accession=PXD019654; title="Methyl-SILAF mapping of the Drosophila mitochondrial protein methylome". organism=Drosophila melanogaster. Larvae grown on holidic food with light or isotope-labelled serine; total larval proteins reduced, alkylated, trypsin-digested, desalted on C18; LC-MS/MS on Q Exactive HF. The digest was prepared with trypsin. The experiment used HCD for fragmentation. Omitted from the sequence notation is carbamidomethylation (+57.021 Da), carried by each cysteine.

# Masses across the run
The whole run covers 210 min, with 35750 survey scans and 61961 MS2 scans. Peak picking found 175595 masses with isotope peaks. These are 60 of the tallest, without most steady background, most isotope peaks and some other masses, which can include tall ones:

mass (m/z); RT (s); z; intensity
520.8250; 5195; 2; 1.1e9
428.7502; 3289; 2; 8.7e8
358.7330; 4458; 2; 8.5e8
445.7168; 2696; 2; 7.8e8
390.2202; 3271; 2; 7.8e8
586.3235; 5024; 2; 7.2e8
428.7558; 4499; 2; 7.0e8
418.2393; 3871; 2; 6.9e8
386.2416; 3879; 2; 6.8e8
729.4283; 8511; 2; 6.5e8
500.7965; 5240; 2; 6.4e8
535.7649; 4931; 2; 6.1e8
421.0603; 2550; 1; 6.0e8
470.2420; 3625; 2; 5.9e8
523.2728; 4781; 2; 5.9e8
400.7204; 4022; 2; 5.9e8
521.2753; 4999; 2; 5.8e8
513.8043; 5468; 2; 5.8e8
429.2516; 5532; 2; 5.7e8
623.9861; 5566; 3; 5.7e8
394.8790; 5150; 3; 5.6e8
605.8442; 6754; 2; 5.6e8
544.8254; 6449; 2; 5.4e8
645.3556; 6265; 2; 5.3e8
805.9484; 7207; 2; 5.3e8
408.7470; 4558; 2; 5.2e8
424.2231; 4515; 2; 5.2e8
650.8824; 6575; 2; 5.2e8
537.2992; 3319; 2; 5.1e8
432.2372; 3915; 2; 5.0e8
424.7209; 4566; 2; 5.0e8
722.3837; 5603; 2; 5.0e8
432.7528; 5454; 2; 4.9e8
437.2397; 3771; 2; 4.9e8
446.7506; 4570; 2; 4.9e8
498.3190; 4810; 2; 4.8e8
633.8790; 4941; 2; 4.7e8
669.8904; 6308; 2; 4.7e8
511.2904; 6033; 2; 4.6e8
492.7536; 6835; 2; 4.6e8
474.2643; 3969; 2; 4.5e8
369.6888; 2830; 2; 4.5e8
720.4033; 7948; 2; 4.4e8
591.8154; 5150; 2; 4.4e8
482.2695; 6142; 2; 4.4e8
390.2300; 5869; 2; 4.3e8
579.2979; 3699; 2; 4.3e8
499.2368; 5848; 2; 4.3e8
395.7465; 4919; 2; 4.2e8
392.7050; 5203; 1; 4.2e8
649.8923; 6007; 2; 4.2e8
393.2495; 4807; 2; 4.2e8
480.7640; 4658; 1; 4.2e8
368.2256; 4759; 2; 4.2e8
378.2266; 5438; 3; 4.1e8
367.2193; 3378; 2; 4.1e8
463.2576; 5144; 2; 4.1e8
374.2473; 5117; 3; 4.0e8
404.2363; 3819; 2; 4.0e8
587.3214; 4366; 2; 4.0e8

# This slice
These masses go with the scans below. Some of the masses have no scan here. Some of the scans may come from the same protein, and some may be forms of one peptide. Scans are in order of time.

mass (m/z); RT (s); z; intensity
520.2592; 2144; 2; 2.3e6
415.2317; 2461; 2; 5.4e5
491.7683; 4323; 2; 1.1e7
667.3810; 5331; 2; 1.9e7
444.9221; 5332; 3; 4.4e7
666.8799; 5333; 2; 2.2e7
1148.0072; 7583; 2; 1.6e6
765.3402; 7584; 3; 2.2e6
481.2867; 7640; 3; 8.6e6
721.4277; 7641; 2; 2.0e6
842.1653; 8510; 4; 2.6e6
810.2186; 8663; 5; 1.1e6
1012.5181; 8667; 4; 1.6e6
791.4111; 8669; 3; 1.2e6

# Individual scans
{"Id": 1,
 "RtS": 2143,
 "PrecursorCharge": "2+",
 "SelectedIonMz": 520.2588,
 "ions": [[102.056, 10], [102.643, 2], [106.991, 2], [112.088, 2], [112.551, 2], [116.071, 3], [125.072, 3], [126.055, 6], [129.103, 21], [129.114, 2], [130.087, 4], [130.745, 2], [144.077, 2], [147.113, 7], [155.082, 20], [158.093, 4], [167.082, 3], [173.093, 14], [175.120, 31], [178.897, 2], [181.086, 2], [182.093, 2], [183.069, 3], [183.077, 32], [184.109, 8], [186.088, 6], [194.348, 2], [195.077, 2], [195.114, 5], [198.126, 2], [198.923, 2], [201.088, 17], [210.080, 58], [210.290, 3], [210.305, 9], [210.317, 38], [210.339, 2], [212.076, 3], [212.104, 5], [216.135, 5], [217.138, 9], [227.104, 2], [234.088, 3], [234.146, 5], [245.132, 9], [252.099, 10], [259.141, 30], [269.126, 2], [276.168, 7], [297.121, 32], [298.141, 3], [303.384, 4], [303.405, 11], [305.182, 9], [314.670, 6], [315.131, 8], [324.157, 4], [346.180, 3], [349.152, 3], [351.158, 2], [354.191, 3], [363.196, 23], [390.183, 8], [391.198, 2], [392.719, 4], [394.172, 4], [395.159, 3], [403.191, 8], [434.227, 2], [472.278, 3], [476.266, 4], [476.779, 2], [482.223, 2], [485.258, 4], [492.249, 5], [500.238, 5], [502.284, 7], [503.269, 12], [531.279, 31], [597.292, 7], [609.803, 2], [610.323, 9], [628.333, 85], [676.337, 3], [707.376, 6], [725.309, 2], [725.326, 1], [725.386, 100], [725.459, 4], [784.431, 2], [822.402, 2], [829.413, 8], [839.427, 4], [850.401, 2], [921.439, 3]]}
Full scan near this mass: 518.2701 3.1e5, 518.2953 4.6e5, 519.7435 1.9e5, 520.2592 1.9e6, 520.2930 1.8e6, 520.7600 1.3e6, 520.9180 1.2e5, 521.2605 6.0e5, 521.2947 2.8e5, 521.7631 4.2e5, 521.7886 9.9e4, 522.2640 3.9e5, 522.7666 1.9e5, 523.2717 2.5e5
Peak identities:
- 147.11: y1 +K
- 234.15: y2 +S
- 305.18: y3 +A
- 434.23: y4 +E
- 531.28: y5 +P
- 628.33: y6 +P
- 314.67: y6(2+)
- 725.39: y7 +P
- 363.20: y7(2+)
- 839.43: y8 +N
- 201.09: b2 +EA
- 315.13: b3 +N
- 129.10: y1-H2O
- 130.09: y1-NH3
- 216.14: y2-H2O
- 610.32: y6-H2O
- 707.38: y7-H2O
- 354.19: y7-H2O(2+)
- 822.40: y8-NH3
- 183.08: b2-H2O
- 297.12: b3-H2O
- 394.17: b4-H2O
- 395.16: b4-NH3
- 102.06: a1
- 173.09: a2
- 158.09: internal AN-CO
- 184.11: internal NP-CO
- 186.09: internal AN
- 195.11: internal PP
- 212.10: internal NP
- 227.10: internal PE
- 298.14: internal PEA
- 324.16: internal PPE
- 482.22: internal PPEAS
- 492.25: internal PPPEA
Plausible peptides:
  EANPPPEASK (prob. 99%)
Protein: Probable cytochrome P450 12c1, mitochondrial (Cyp12c1, Q9VVR9)

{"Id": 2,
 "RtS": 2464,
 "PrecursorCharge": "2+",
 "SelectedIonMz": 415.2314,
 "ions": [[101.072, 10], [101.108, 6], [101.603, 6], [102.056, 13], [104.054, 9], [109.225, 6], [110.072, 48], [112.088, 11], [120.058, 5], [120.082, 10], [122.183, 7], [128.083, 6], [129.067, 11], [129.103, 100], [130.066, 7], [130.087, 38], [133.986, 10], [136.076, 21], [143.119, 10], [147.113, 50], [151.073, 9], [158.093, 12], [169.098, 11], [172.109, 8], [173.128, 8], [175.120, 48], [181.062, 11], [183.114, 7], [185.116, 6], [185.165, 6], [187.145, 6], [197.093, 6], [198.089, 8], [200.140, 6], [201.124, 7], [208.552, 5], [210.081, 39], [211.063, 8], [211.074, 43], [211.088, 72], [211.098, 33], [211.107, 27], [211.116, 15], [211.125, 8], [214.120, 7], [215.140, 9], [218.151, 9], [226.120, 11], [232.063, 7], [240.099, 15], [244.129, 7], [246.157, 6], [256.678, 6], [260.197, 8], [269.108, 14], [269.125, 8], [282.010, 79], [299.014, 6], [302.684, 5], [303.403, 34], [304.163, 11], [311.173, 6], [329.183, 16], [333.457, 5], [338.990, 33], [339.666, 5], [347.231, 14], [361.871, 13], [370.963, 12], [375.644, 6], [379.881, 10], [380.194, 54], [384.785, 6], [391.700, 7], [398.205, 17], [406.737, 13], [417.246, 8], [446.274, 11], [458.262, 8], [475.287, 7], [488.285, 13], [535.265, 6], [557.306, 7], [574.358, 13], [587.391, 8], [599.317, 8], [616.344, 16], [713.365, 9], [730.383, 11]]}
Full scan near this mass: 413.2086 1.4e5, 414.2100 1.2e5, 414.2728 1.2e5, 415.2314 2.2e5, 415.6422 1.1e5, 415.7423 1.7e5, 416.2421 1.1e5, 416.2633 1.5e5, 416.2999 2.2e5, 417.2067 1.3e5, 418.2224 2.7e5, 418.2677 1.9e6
Peak identities:
- 175.12: y1 +R
- 304.16: y2 +E
- 417.25: y3 +I
- 488.29: y4 +A
- 616.34: y5 +Q
- 730.38: y6 +N
- 214.12: b2 +VN
- 158.09: y1-NH3
- 599.32: y5-NH3
- 713.37: y6-NH3
- 197.09: b2-NH3
- 101.07: Imm-Q
- 102.06: Imm-E
- 112.09: Imm-R-NH3
Plausible peptides:
  VNQAIER (prob. 90%)
Protein: Probable cytochrome P450 12c1, mitochondrial (Cyp12c1, Q9VVR9)

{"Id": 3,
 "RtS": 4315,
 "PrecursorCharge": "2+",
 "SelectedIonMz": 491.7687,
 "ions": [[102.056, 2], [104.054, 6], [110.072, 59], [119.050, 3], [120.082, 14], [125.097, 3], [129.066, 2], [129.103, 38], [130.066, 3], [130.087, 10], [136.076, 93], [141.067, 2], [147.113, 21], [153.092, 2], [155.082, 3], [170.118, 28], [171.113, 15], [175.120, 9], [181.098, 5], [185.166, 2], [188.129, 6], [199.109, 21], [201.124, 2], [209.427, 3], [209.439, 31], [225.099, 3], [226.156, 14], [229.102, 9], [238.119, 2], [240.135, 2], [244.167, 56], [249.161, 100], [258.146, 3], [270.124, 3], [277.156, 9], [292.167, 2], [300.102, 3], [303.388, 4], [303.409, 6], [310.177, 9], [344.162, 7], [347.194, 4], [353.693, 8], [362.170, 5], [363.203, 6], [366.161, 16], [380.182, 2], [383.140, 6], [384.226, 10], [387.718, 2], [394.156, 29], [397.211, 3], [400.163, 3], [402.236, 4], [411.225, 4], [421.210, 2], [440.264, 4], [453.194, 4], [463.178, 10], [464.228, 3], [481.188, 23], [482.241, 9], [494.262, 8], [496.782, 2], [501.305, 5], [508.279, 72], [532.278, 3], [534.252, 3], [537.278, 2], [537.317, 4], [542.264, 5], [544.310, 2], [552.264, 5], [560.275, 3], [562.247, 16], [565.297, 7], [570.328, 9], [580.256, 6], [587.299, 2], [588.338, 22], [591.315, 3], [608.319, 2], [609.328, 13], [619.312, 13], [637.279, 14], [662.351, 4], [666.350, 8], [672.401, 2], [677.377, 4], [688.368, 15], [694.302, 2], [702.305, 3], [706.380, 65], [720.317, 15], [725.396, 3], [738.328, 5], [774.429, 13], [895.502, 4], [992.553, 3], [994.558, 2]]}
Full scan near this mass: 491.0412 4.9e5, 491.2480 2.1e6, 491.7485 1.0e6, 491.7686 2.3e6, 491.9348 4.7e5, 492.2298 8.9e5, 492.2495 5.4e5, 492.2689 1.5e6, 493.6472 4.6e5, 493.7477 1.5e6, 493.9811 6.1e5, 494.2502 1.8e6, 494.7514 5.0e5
Peak identities:
- 147.11: y1 +K
- 310.18: y2 +Y
- 411.23: y3 +T
- 508.28: y4 +P
- 609.33: y5 +T
- 706.38: y6 +P
- 353.69: y6(2+)
- 277.16: b2 +YI
- 129.10: y1-H2O
- 130.09: y1-NH3
- 292.17: y2-H2O
- 591.32: y5-H2O
- 688.37: y6-H2O
- 249.16: a2
- 344.16: internal PTY-H2O
- 362.17: internal PTY
- 397.21: internal PTPT
- 560.28: internal PTPTY
- 136.08: Imm-Y
Plausible peptides:
  YIPTPTYK (prob. 99%)
Protein: Probable cytochrome P450 12c1, mitochondrial (Cyp12c1, Q9VVR9)
Another precursor seems to contribute: EGMTAFAEK (2+, m/z 492.23): y3 347.19, y4 494.26, y5 565.30, y6 666.35

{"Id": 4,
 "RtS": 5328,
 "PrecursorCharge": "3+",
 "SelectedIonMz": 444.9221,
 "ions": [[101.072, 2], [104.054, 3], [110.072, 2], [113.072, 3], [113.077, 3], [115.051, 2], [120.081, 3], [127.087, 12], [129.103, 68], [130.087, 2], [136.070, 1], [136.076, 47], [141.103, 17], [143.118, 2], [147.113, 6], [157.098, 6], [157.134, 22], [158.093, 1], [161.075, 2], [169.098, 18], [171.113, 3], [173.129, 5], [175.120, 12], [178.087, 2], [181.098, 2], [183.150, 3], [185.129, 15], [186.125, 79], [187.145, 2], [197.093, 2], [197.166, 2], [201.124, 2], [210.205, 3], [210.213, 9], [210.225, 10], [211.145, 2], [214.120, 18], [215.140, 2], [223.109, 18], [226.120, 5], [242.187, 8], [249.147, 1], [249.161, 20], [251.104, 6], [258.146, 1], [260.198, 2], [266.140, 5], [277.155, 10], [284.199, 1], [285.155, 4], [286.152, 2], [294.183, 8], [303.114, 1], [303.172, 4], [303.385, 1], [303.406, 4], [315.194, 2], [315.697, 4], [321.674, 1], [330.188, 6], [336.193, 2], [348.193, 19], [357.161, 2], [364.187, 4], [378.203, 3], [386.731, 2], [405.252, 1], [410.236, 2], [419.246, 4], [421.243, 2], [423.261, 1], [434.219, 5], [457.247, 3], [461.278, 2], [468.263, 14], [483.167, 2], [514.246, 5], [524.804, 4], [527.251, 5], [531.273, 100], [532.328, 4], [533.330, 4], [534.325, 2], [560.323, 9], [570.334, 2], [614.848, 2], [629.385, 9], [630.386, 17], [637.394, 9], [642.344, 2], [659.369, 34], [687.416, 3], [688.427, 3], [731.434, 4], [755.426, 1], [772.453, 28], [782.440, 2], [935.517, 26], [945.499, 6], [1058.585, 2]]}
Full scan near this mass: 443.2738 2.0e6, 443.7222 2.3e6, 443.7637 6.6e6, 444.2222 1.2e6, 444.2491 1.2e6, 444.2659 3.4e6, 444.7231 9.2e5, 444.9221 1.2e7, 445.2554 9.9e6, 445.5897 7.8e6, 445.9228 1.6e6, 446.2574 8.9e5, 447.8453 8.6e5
Peak identities:
- 175.12: y1 +R
- 434.22: y3 +MQ
- 531.27: y4 +P
- 266.14: y4(2+)
- 659.37: y5 +K
- 330.19: y5(2+)
- 772.45: y6 +L
- 386.73: y6(2+)
- 935.52: y7 +Y
- 468.26: y7(2+)
- 524.80: y8(2+) +I
- 560.32: y9(2+) +A
- 214.12: b2 +NV
- 285.16: b3 +A
- 158.09: y1-NH3
- 286.15: y2-NH3
- 514.25: y4-NH3
- 642.34: y5-NH3
- 321.67: y5-NH3(2+)
- 755.43: y6-NH3
- 197.09: b2-NH3
- 186.13: a2
- 143.12: internal VA-CO
- 157.13: internal AI-CO
- 171.11: internal VA
- 185.13: internal AI
- 242.19: internal LK
- 249.16: internal IY-CO
- 277.16: internal IY
- 284.20: internal VAI
- 348.19: internal AIY
- 357.16: internal PMQ
- 405.25: internal YLK
- 461.28: internal AIYL
- 101.07: Imm-Q
- 104.05: Imm-M
- 136.08: Imm-Y
Plausible peptides:
  NVAIYLKPMQR (prob. 99%)
Protein: Probable cytochrome P450 12c1, mitochondrial (Cyp12c1, Q9VVR9)

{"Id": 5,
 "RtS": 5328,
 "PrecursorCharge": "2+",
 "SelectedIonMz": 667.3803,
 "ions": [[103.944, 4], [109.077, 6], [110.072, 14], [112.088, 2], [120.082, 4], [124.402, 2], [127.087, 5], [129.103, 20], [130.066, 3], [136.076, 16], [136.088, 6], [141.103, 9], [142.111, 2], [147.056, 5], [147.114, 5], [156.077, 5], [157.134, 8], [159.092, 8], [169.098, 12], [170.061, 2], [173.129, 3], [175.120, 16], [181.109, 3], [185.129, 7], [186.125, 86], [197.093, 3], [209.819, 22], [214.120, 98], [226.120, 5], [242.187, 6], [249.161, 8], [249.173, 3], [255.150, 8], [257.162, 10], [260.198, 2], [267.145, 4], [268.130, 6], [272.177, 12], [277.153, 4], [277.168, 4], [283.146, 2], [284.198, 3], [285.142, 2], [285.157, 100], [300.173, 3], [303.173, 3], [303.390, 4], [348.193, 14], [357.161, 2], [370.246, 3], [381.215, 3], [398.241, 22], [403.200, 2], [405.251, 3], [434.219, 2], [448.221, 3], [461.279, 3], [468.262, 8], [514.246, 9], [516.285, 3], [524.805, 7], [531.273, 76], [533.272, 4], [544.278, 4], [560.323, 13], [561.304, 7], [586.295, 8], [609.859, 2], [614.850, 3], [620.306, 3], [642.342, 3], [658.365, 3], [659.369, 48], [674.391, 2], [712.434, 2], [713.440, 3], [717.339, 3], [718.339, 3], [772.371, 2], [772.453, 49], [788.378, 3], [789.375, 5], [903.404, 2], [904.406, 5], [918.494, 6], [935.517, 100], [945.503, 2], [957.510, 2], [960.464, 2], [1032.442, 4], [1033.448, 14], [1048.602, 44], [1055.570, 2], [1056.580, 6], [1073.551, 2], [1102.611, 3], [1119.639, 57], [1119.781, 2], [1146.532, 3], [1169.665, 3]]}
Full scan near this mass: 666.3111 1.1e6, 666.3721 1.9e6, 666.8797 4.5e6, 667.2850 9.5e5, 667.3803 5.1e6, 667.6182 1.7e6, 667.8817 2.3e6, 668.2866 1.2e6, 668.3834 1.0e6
Peak identities:
- 175.12: y1 +R
- 434.22: y3 +MQ
- 531.27: y4 +P
- 659.37: y5 +K
- 772.45: y6 +L
- 935.52: y7 +Y
- 468.26: y7(2+)
- 1048.60: y8 +I
- 524.81: y8(2+)
- 1119.64: y9 +A
- 560.32: y9(2+)
- 609.86: y10(2+) +V
- 214.12: b2 +NV
- 285.16: b3 +A
- 398.24: b4 +I
- 561.30: b5 +Y
- 674.39: b6 +L
- 514.25: y4-NH3
- 642.34: y5-NH3
- 918.49: y7-NH3
- 1102.61: y9-NH3
- 197.09: b2-NH3
- 267.15: b3-H2O
- 268.13: b3-NH3
- 381.22: b4-NH3
- 544.28: b5-NH3
- 186.13: a2
- 257.16: a3
- 370.25: a4
- 658.37: precursor-NH3(2+)
- 157.13: internal AI-CO
- 185.13: internal AI
- 242.19: internal LK
- 284.20: internal VAI
- 348.19: internal AIY
- 357.16: internal PMQ
- 405.25: internal YLK
- 461.28: internal AIYL
- 112.09: Imm-R-NH3
- 136.08: Imm-Y
Plausible peptides:
  NVAIYLKPMQR as its M+1 isotope (prob. 99%)
Protein: Probable cytochrome P450 12c1, mitochondrial (Cyp12c1, Q9VVR9)

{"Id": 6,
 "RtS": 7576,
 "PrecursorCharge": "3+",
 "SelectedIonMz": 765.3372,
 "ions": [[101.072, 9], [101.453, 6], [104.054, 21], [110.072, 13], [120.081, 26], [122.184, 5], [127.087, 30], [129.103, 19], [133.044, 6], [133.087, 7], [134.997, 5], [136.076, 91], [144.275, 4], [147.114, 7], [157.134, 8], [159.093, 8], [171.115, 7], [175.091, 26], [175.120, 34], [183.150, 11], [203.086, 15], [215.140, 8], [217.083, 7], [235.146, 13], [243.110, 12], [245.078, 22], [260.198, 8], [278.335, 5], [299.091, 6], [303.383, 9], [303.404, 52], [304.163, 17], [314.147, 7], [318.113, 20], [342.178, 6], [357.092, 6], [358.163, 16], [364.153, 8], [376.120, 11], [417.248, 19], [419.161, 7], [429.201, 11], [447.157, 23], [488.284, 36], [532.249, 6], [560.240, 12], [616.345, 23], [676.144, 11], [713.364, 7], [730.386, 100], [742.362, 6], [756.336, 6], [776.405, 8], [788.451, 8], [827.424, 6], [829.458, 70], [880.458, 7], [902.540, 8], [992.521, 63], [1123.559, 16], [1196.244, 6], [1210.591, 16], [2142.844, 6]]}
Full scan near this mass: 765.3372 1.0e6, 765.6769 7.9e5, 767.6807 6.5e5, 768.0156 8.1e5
Peak identities:
- 175.12: y1 +R
- 304.16: y2 +E
- 417.25: y3 +I
- 488.28: y4 +A
- 616.35: y5 +Q
- 730.39: y6 +N
- 829.46: y7 +V
- 992.52: y8 +Y
- 1123.56: y9 +M
- 1210.59: y10 +S
- 203.09: b2 +AM
- 318.11: b3 +D
- 447.16: b4 +E
- 560.24: b5 +I
- 713.36: y6-NH3
- 175.09: a2
- 419.16: a4
- 532.25: a5
- 217.08: internal DT
- 243.11: internal NQ
- 245.08: internal DE
- 314.15: internal NQA
- 342.18: internal VNQ
- 358.16: internal DEI
- 364.15: internal FDT
- 376.12: internal MDE
- 101.07: Imm-Q
- 104.05: Imm-M
- 120.08: Imm-F
- 133.04: Imm-C(cam)
- 136.08: Imm-Y
Plausible peptides:
  AMDEIFDTCSMYVNQAIER as its M+1 isotope (prob. 99%)
Protein: Probable cytochrome P450 12c1, mitochondrial (Cyp12c1, Q9VVR9)

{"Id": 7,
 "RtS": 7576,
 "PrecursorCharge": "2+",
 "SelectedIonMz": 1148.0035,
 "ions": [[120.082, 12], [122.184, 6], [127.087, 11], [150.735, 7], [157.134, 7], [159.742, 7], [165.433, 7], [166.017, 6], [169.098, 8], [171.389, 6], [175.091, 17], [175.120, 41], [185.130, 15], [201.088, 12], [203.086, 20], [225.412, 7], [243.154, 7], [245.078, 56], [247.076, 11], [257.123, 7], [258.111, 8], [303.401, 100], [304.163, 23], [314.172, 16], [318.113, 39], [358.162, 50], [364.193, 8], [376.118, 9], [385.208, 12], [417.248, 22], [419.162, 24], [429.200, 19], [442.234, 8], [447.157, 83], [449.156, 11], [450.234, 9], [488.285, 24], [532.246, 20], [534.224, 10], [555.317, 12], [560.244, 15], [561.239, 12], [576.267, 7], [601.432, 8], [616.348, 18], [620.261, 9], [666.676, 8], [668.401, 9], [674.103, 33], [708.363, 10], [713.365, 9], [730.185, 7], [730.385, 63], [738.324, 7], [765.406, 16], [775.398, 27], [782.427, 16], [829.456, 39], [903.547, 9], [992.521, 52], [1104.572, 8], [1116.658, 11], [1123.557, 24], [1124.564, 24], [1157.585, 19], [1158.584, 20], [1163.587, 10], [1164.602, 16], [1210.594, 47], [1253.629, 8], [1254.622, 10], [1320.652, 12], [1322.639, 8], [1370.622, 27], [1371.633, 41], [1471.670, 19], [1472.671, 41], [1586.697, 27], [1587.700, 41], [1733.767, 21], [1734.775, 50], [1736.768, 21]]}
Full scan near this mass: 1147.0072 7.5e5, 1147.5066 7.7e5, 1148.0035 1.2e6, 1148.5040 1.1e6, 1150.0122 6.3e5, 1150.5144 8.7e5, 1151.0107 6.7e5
Peak identities:
- 175.12: y1 +R
- 304.16: y2 +E
- 417.25: y3 +I
- 488.29: y4 +A
- 616.35: y5 +Q
- 730.39: y6 +N
- 829.46: y7 +V
- 992.52: y8 +Y
- 1123.56: y9 +M
- 1210.59: y10 +S
- 1370.62: y11 +C
- 1471.67: y12 +T
- 1586.70: y13 +D
- 1733.77: y14 +F
- 203.09: b2 +AM
- 318.11: b3 +D
- 447.16: b4 +E
- 560.24: b5 +I
- 713.37: y6-NH3
- 175.09: a2
- 419.16: a4
- 532.25: a5
- 314.17: internal AIE
- 358.16: internal DEI
- 376.12: internal MDE
- 442.23: internal QAIE
- 120.08: Imm-F
- 1124.56: y9 13C
- 1371.63: y11 13C
- 1472.67: y12 13C
- 1587.70: y13 13C
- 1734.78: y14 13C
Plausible peptides:
  AMDEIFDTCSMYVNQAIER as its M+2 isotope (prob. 99%)
Protein: Probable cytochrome P450 12c1, mitochondrial (Cyp12c1, Q9VVR9)

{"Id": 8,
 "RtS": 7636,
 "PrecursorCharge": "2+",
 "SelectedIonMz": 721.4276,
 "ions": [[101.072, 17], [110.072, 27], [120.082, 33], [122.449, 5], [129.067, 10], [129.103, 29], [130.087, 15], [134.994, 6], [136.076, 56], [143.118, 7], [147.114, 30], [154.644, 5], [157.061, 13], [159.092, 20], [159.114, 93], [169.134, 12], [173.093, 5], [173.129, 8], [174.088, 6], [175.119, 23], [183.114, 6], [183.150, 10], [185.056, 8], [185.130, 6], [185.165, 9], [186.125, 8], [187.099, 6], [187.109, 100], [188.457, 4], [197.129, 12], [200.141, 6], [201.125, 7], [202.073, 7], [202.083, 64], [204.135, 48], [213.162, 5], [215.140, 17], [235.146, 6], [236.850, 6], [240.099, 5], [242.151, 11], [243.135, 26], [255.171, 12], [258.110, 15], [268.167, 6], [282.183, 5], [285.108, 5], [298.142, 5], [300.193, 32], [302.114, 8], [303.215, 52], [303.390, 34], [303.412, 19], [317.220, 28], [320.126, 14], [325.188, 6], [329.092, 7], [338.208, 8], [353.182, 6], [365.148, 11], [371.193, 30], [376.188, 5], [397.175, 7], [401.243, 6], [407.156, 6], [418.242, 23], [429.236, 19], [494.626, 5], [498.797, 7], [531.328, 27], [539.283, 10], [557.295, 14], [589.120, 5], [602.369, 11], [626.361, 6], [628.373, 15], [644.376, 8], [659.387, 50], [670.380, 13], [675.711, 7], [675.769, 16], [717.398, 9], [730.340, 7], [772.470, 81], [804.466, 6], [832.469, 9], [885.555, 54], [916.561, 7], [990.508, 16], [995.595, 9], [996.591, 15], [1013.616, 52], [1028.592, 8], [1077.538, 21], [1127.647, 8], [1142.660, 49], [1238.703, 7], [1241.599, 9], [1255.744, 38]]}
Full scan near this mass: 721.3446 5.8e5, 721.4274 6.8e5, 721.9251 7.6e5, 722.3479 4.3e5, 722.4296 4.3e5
Peak identities:
- 147.11: y1 +K
- 303.22: y2 +R
- 418.24: y3 +D
- 531.33: y4 +I
- 659.39: y5 +Q
- 772.47: y6 +L
- 885.56: y7 +L
- 1013.62: y8 +Q
- 1142.66: y9 +E
- 1255.74: y10 +L
- 628.37: y10(2+)
- 187.11: b2 +SV
- 300.19: b3 +L
- 429.24: b4 +E
- 557.30: b5 +Q
- 670.38: b6 +L
- 129.10: y1-H2O
- 130.09: y1-NH3
- 995.60: y8-H2O
- 996.59: y8-NH3
- 498.80: y8-NH3(2+)
- 282.18: b3-H2O
- 539.28: b5-H2O
- 159.11: a2
- 401.24: a4
- 185.17: internal VL-CO
- 213.16: internal VL
- 215.14: internal LE-CO
- 240.10: internal EQ-H2O
- 242.15: internal QL
- 243.14: internal LE
- 258.11: internal EQ
- 353.18: internal LEQ-H2O
- 371.19: internal LEQ
- 101.07: Imm-Q
Plausible peptides:
  SVLEQLLQIDRK (prob. 99%)
Protein: Probable cytochrome P450 12c1, mitochondrial (Cyp12c1, Q9VVR9)
Another precursor seems to contribute: SNYSSWDWVIGK (2+, m/z 721.34): b2 202.08, y2 204.14, y3 317.22, b3 365.15, y5 602.37, y6 717.40, y8 990.51, y9 1077.54

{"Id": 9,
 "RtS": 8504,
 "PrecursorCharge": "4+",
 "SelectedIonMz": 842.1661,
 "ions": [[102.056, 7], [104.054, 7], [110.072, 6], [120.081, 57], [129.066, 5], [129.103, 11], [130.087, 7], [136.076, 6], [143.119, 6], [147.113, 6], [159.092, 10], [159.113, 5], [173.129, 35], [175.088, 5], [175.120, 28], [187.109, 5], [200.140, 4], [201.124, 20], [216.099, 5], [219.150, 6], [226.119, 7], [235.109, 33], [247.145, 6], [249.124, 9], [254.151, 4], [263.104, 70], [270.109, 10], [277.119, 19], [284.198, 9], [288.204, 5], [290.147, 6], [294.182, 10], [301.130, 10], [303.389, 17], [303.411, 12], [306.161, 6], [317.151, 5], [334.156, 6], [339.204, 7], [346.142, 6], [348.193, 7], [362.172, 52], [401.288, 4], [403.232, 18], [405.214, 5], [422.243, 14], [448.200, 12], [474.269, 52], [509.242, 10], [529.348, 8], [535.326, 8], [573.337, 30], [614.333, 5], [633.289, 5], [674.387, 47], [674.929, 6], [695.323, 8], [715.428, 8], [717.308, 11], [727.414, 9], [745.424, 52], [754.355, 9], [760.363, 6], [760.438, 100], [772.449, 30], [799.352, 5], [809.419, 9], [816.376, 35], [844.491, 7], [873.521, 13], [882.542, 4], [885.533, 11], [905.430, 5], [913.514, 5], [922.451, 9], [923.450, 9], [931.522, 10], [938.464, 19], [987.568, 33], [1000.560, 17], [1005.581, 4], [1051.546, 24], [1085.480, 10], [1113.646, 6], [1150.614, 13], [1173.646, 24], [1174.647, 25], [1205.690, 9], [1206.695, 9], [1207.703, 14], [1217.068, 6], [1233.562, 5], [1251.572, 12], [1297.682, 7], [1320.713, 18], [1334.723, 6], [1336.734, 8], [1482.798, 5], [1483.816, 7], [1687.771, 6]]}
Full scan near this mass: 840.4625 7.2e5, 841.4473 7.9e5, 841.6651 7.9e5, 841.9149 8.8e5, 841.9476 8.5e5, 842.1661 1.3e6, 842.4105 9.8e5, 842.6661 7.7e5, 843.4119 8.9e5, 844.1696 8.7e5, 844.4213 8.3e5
Peak identities:
- 175.12: y1 +R
- 290.15: y2 +D
- 403.23: y3 +L
- 474.27: y4 +A
- 573.34: y5 +V
- 674.39: y6 +T
- 745.42: y7 +A
- 844.49: y8 +V
- 931.52: y9 +S
- 717.31: b6
- 816.38: b7 +V
- 1085.48: b10 +PGD
- 1217.07: b21(2+)
- 727.41: y7-H2O
- 913.51: y9-H2O
- 226.12: b2-H2O
- 799.35: b7-NH3
- 1251.57: b22-H2O(2+)
- 254.15: internal VPG
- 270.11: internal PGD
- 284.20: internal VAL
- 102.06: Imm-E
- 104.05: Imm-M
- 110.07: Imm-H
- 120.08: Imm-F
Plausible peptides:
  DKESQEVPGDFMNTINHLTFESVATVALDR as its M+2 isotope (prob. 85%)
  other (prob. 15%)
Protein: Probable cytochrome P450 12c1, mitochondrial (Cyp12c1, Q9VVR9)

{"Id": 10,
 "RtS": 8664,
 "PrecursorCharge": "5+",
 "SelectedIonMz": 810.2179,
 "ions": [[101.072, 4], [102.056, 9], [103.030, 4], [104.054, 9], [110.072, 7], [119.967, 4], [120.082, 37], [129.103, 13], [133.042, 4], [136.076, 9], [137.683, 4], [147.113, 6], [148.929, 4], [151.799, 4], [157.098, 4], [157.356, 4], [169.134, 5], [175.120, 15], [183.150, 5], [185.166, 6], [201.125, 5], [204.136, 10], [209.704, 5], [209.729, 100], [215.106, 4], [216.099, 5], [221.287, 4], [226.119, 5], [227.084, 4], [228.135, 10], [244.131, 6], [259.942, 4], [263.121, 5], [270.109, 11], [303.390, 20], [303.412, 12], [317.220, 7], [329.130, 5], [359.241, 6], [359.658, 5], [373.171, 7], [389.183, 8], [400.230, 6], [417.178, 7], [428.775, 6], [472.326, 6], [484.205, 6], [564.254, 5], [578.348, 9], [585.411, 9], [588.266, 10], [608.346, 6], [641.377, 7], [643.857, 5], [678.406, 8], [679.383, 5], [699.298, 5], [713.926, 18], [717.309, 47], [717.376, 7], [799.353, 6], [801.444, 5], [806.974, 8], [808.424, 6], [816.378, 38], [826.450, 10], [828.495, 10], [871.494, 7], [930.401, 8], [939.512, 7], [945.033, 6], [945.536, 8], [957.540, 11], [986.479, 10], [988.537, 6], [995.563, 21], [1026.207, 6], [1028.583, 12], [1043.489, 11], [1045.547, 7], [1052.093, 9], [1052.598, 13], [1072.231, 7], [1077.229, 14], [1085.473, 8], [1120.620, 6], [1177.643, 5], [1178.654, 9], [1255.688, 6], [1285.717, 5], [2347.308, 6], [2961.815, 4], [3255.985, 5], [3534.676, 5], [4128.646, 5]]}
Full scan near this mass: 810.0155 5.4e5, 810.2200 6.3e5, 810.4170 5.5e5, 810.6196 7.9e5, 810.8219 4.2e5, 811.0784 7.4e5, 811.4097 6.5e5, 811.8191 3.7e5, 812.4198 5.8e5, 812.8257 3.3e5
Peak identities:
- 175.12: y1 +R
- 428.78: y7(2+)
- 578.35: y10(2+) +ALD
- 678.41: y12(2+) +TV
- 713.93: y13(2+) +A
- 806.97: y15(2+) +SV
- 871.49: y16(2+) +E
- 945.03: y17(2+) +F
- 995.56: y18(2+) +T
- 1052.09: y19(2+) +L
- 1120.62: y20(2+) +H
- 1177.64: y21(2+) +N
- 1077.23: y29(3+)
- 244.13: b2 +DK
- 373.17: b3 +E
- 588.27: b5 +SQ
- 717.31: b6 +E
- 816.38: b7 +V
- 1085.47: b10 +PGD
- 226.12: b2-H2O
- 699.30: b6-H2O
- 799.35: b7-NH3
- 270.11: internal PGD
- 417.18: internal PGDF
- 101.07: Imm-Q
- 102.06: Imm-E
- 104.05: Imm-M
- 110.07: Imm-H
- 120.08: Imm-F
- 945.54: y17(2+) 13C
- 1052.60: y19(2+) 13C
Plausible peptides:
  DKESQEVPGDFMNTINHLTFESVATVALDRELGLLR as its M+2 isotope (prob. 90%)
  DKESQEVPGDFMN(deam)TINHLTFESVATVALDRELGLLR as its M+1 isotope (prob. 5%)
A deamidated peptide is hard to tell from a heavier isotope of the unmodified one.
Protein: Probable cytochrome P450 12c1, mitochondrial (Cyp12c1, Q9VVR9)

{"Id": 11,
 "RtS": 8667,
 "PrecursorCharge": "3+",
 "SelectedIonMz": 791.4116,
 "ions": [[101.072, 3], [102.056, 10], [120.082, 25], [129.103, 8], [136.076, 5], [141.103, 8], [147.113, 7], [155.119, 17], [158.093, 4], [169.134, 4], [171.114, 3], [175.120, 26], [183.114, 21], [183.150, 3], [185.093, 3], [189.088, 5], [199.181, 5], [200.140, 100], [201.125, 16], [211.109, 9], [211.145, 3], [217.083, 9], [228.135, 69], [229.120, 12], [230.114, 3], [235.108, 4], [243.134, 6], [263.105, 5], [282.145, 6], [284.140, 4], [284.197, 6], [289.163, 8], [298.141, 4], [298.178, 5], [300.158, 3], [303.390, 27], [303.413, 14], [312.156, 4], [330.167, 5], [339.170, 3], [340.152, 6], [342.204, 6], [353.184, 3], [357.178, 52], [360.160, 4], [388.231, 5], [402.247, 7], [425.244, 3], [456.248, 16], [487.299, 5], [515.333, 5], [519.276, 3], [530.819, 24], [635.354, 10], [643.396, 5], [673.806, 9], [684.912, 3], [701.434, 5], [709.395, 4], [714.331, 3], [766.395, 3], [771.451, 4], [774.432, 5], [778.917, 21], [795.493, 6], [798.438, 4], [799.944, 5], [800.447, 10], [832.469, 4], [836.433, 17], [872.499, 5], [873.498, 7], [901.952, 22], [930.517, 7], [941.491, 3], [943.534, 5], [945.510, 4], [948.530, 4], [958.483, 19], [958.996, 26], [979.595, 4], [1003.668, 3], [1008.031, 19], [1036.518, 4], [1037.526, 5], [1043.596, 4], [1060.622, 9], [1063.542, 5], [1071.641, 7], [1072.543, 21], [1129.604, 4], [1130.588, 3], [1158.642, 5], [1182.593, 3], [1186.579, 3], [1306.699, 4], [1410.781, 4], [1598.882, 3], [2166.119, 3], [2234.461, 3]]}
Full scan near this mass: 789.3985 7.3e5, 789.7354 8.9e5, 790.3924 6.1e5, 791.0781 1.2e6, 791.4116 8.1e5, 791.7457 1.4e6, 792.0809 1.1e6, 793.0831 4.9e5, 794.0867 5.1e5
Peak identities:
- 175.12: y1 +R
- 635.35: y5
- 1060.62: y9
- 530.82: y9(2+)
- 778.92: y13(2+)
- 836.43: y14(2+) +D
- 901.95: y15(2+) +M
- 1008.03: y17(2+) +VL
- 1072.54: y18(2+) +E
- 228.14: b2 +NI
- 357.18: b3 +E
- 456.25: b4 +V
- 158.09: y1-NH3
- 774.43: y6-NH3
- 873.50: y7-NH3
- 930.52: y8-NH3
- 1043.60: y9-NH3
- 1158.64: y10-NH3
- 1063.54: y18-H2O(2+)
- 211.11: b2-NH3
- 339.17: b3-H2O
- 340.15: b3-NH3
- 200.14: a2
- 171.11: internal LG
- 183.11: internal SL-H2O
- 185.09: internal PS
- 201.13: internal SL
- 229.12: internal EV
- 235.11: internal SF
- 243.13: internal IE
- 263.11: internal FD
- 298.18: internal PSL
- 342.20: internal IEV
- 360.16: internal LMD
- 102.06: Imm-E
- 120.08: Imm-F
- 136.08: Imm-Y
Plausible peptides:
  NIEVLMDSFFDLGVRPSLYR as its M+1 isotope (prob. 90%)
Protein: Probable cytochrome P450 12c1, mitochondrial (Cyp12c1, Q9VVR9)

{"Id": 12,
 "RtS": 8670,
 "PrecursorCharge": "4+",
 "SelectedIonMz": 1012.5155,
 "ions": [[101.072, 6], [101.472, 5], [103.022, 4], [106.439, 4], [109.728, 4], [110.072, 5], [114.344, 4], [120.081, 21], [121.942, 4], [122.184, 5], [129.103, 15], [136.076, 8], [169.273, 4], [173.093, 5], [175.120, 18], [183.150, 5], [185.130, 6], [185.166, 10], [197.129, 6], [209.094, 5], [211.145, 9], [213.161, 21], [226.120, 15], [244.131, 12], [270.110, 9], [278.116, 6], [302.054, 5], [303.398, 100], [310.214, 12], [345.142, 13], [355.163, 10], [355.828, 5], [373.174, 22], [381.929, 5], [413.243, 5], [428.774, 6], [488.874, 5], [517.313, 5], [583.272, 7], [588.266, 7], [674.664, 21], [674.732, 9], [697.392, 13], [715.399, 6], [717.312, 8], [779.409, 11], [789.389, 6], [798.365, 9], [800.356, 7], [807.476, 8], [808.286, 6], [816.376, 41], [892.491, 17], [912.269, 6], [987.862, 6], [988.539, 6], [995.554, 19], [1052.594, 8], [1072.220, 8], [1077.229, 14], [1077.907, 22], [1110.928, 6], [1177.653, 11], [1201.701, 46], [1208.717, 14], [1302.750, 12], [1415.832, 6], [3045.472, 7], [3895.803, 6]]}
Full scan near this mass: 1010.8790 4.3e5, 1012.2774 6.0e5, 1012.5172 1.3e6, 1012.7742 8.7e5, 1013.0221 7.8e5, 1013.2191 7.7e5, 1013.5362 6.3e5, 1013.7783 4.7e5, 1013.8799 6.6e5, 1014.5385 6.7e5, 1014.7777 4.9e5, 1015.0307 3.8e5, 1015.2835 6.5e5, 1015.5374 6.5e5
Peak identities:
- 175.12: y1 +R
- 428.77: y7(2+)
- 995.55: y18(2+)
- 1177.65: y21(2+) +NHL
- 987.86: y26(3+)
- 244.13: b2 +DK
- 373.17: b3 +E
- 588.27: b5 +SQ
- 717.31: b6 +E
- 816.38: b7 +V
- 226.12: b2-H2O
- 355.16: b3-H2O
- 798.37: b7-H2O
- 270.11: internal PGD
- 345.14: internal ESQ
- 413.24: internal ELGL
- 101.07: Imm-Q
- 110.07: Imm-H
- 120.08: Imm-F
Plausible peptides:
  DKESQEVPGDFMN(deam)TINHLTFESVATVALDRELGLLR as its M+1 isotope (prob. 65%)
  DKESQEVPGDFMNTINHLTFESVATVALDRELGLLR as its M+2 isotope (prob. 20%)
  DKESQEVPGDFMNTIN(deam)HLTFESVATVALDRELGLLR as its M+1 isotope (prob. 5%)
A deamidated peptide is hard to tell from a heavier isotope of the unmodified one.
Protein: Probable cytochrome P450 12c1, mitochondrial (Cyp12c1, Q9VVR9)

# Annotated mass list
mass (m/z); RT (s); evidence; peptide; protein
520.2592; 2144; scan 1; EANPPPEASK; Cyp12c1
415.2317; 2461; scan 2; VNQAIER; Cyp12c1
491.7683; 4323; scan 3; YIPTPTYK; Cyp12c1
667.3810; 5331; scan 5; NVAIYLKPMQR as its M+1 isotope; Cyp12c1
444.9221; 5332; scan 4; NVAIYLKPMQR; Cyp12c1
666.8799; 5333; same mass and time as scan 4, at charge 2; NVAIYLKPMQR; Cyp12c1
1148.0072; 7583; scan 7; AMDEIFDTCSMYVNQAIER as its M+2 isotope; Cyp12c1
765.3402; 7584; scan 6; AMDEIFDTCSMYVNQAIER as its M+1 isotope; Cyp12c1
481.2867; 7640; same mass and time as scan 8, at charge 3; SVLEQLLQIDRK; Cyp12c1
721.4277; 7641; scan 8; SVLEQLLQIDRK; Cyp12c1
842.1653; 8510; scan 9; DKESQEVPGDFMNTINHLTFESVATVALDR as its M+2 isotope; Cyp12c1
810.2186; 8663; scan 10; DKESQEVPGDFMNTINHLTFESVATVALDRELGLLR as its M+2 isotope; Cyp12c1
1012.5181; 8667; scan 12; DKESQEVPGDFMN(deam)TINHLTFESVATVALDRELGLLR as its M+1 isotope (uncertain); Cyp12c1
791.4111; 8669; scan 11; NIEVLMDSFFDLGVRPSLYR as its M+1 isotope; Cyp12c1

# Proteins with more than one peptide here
- Scans 1, 2, 3, 4, 5, 6, 7, 8, 9, 10, 11 and 12: 9 peptides of Probable cytochrome P450 12c1, mitochondrial (Cyp12c1, Q9VVR9). These scans cover residues 162-172, 186-231, 235-262, 267-285 and 300-311 of its 524 residues.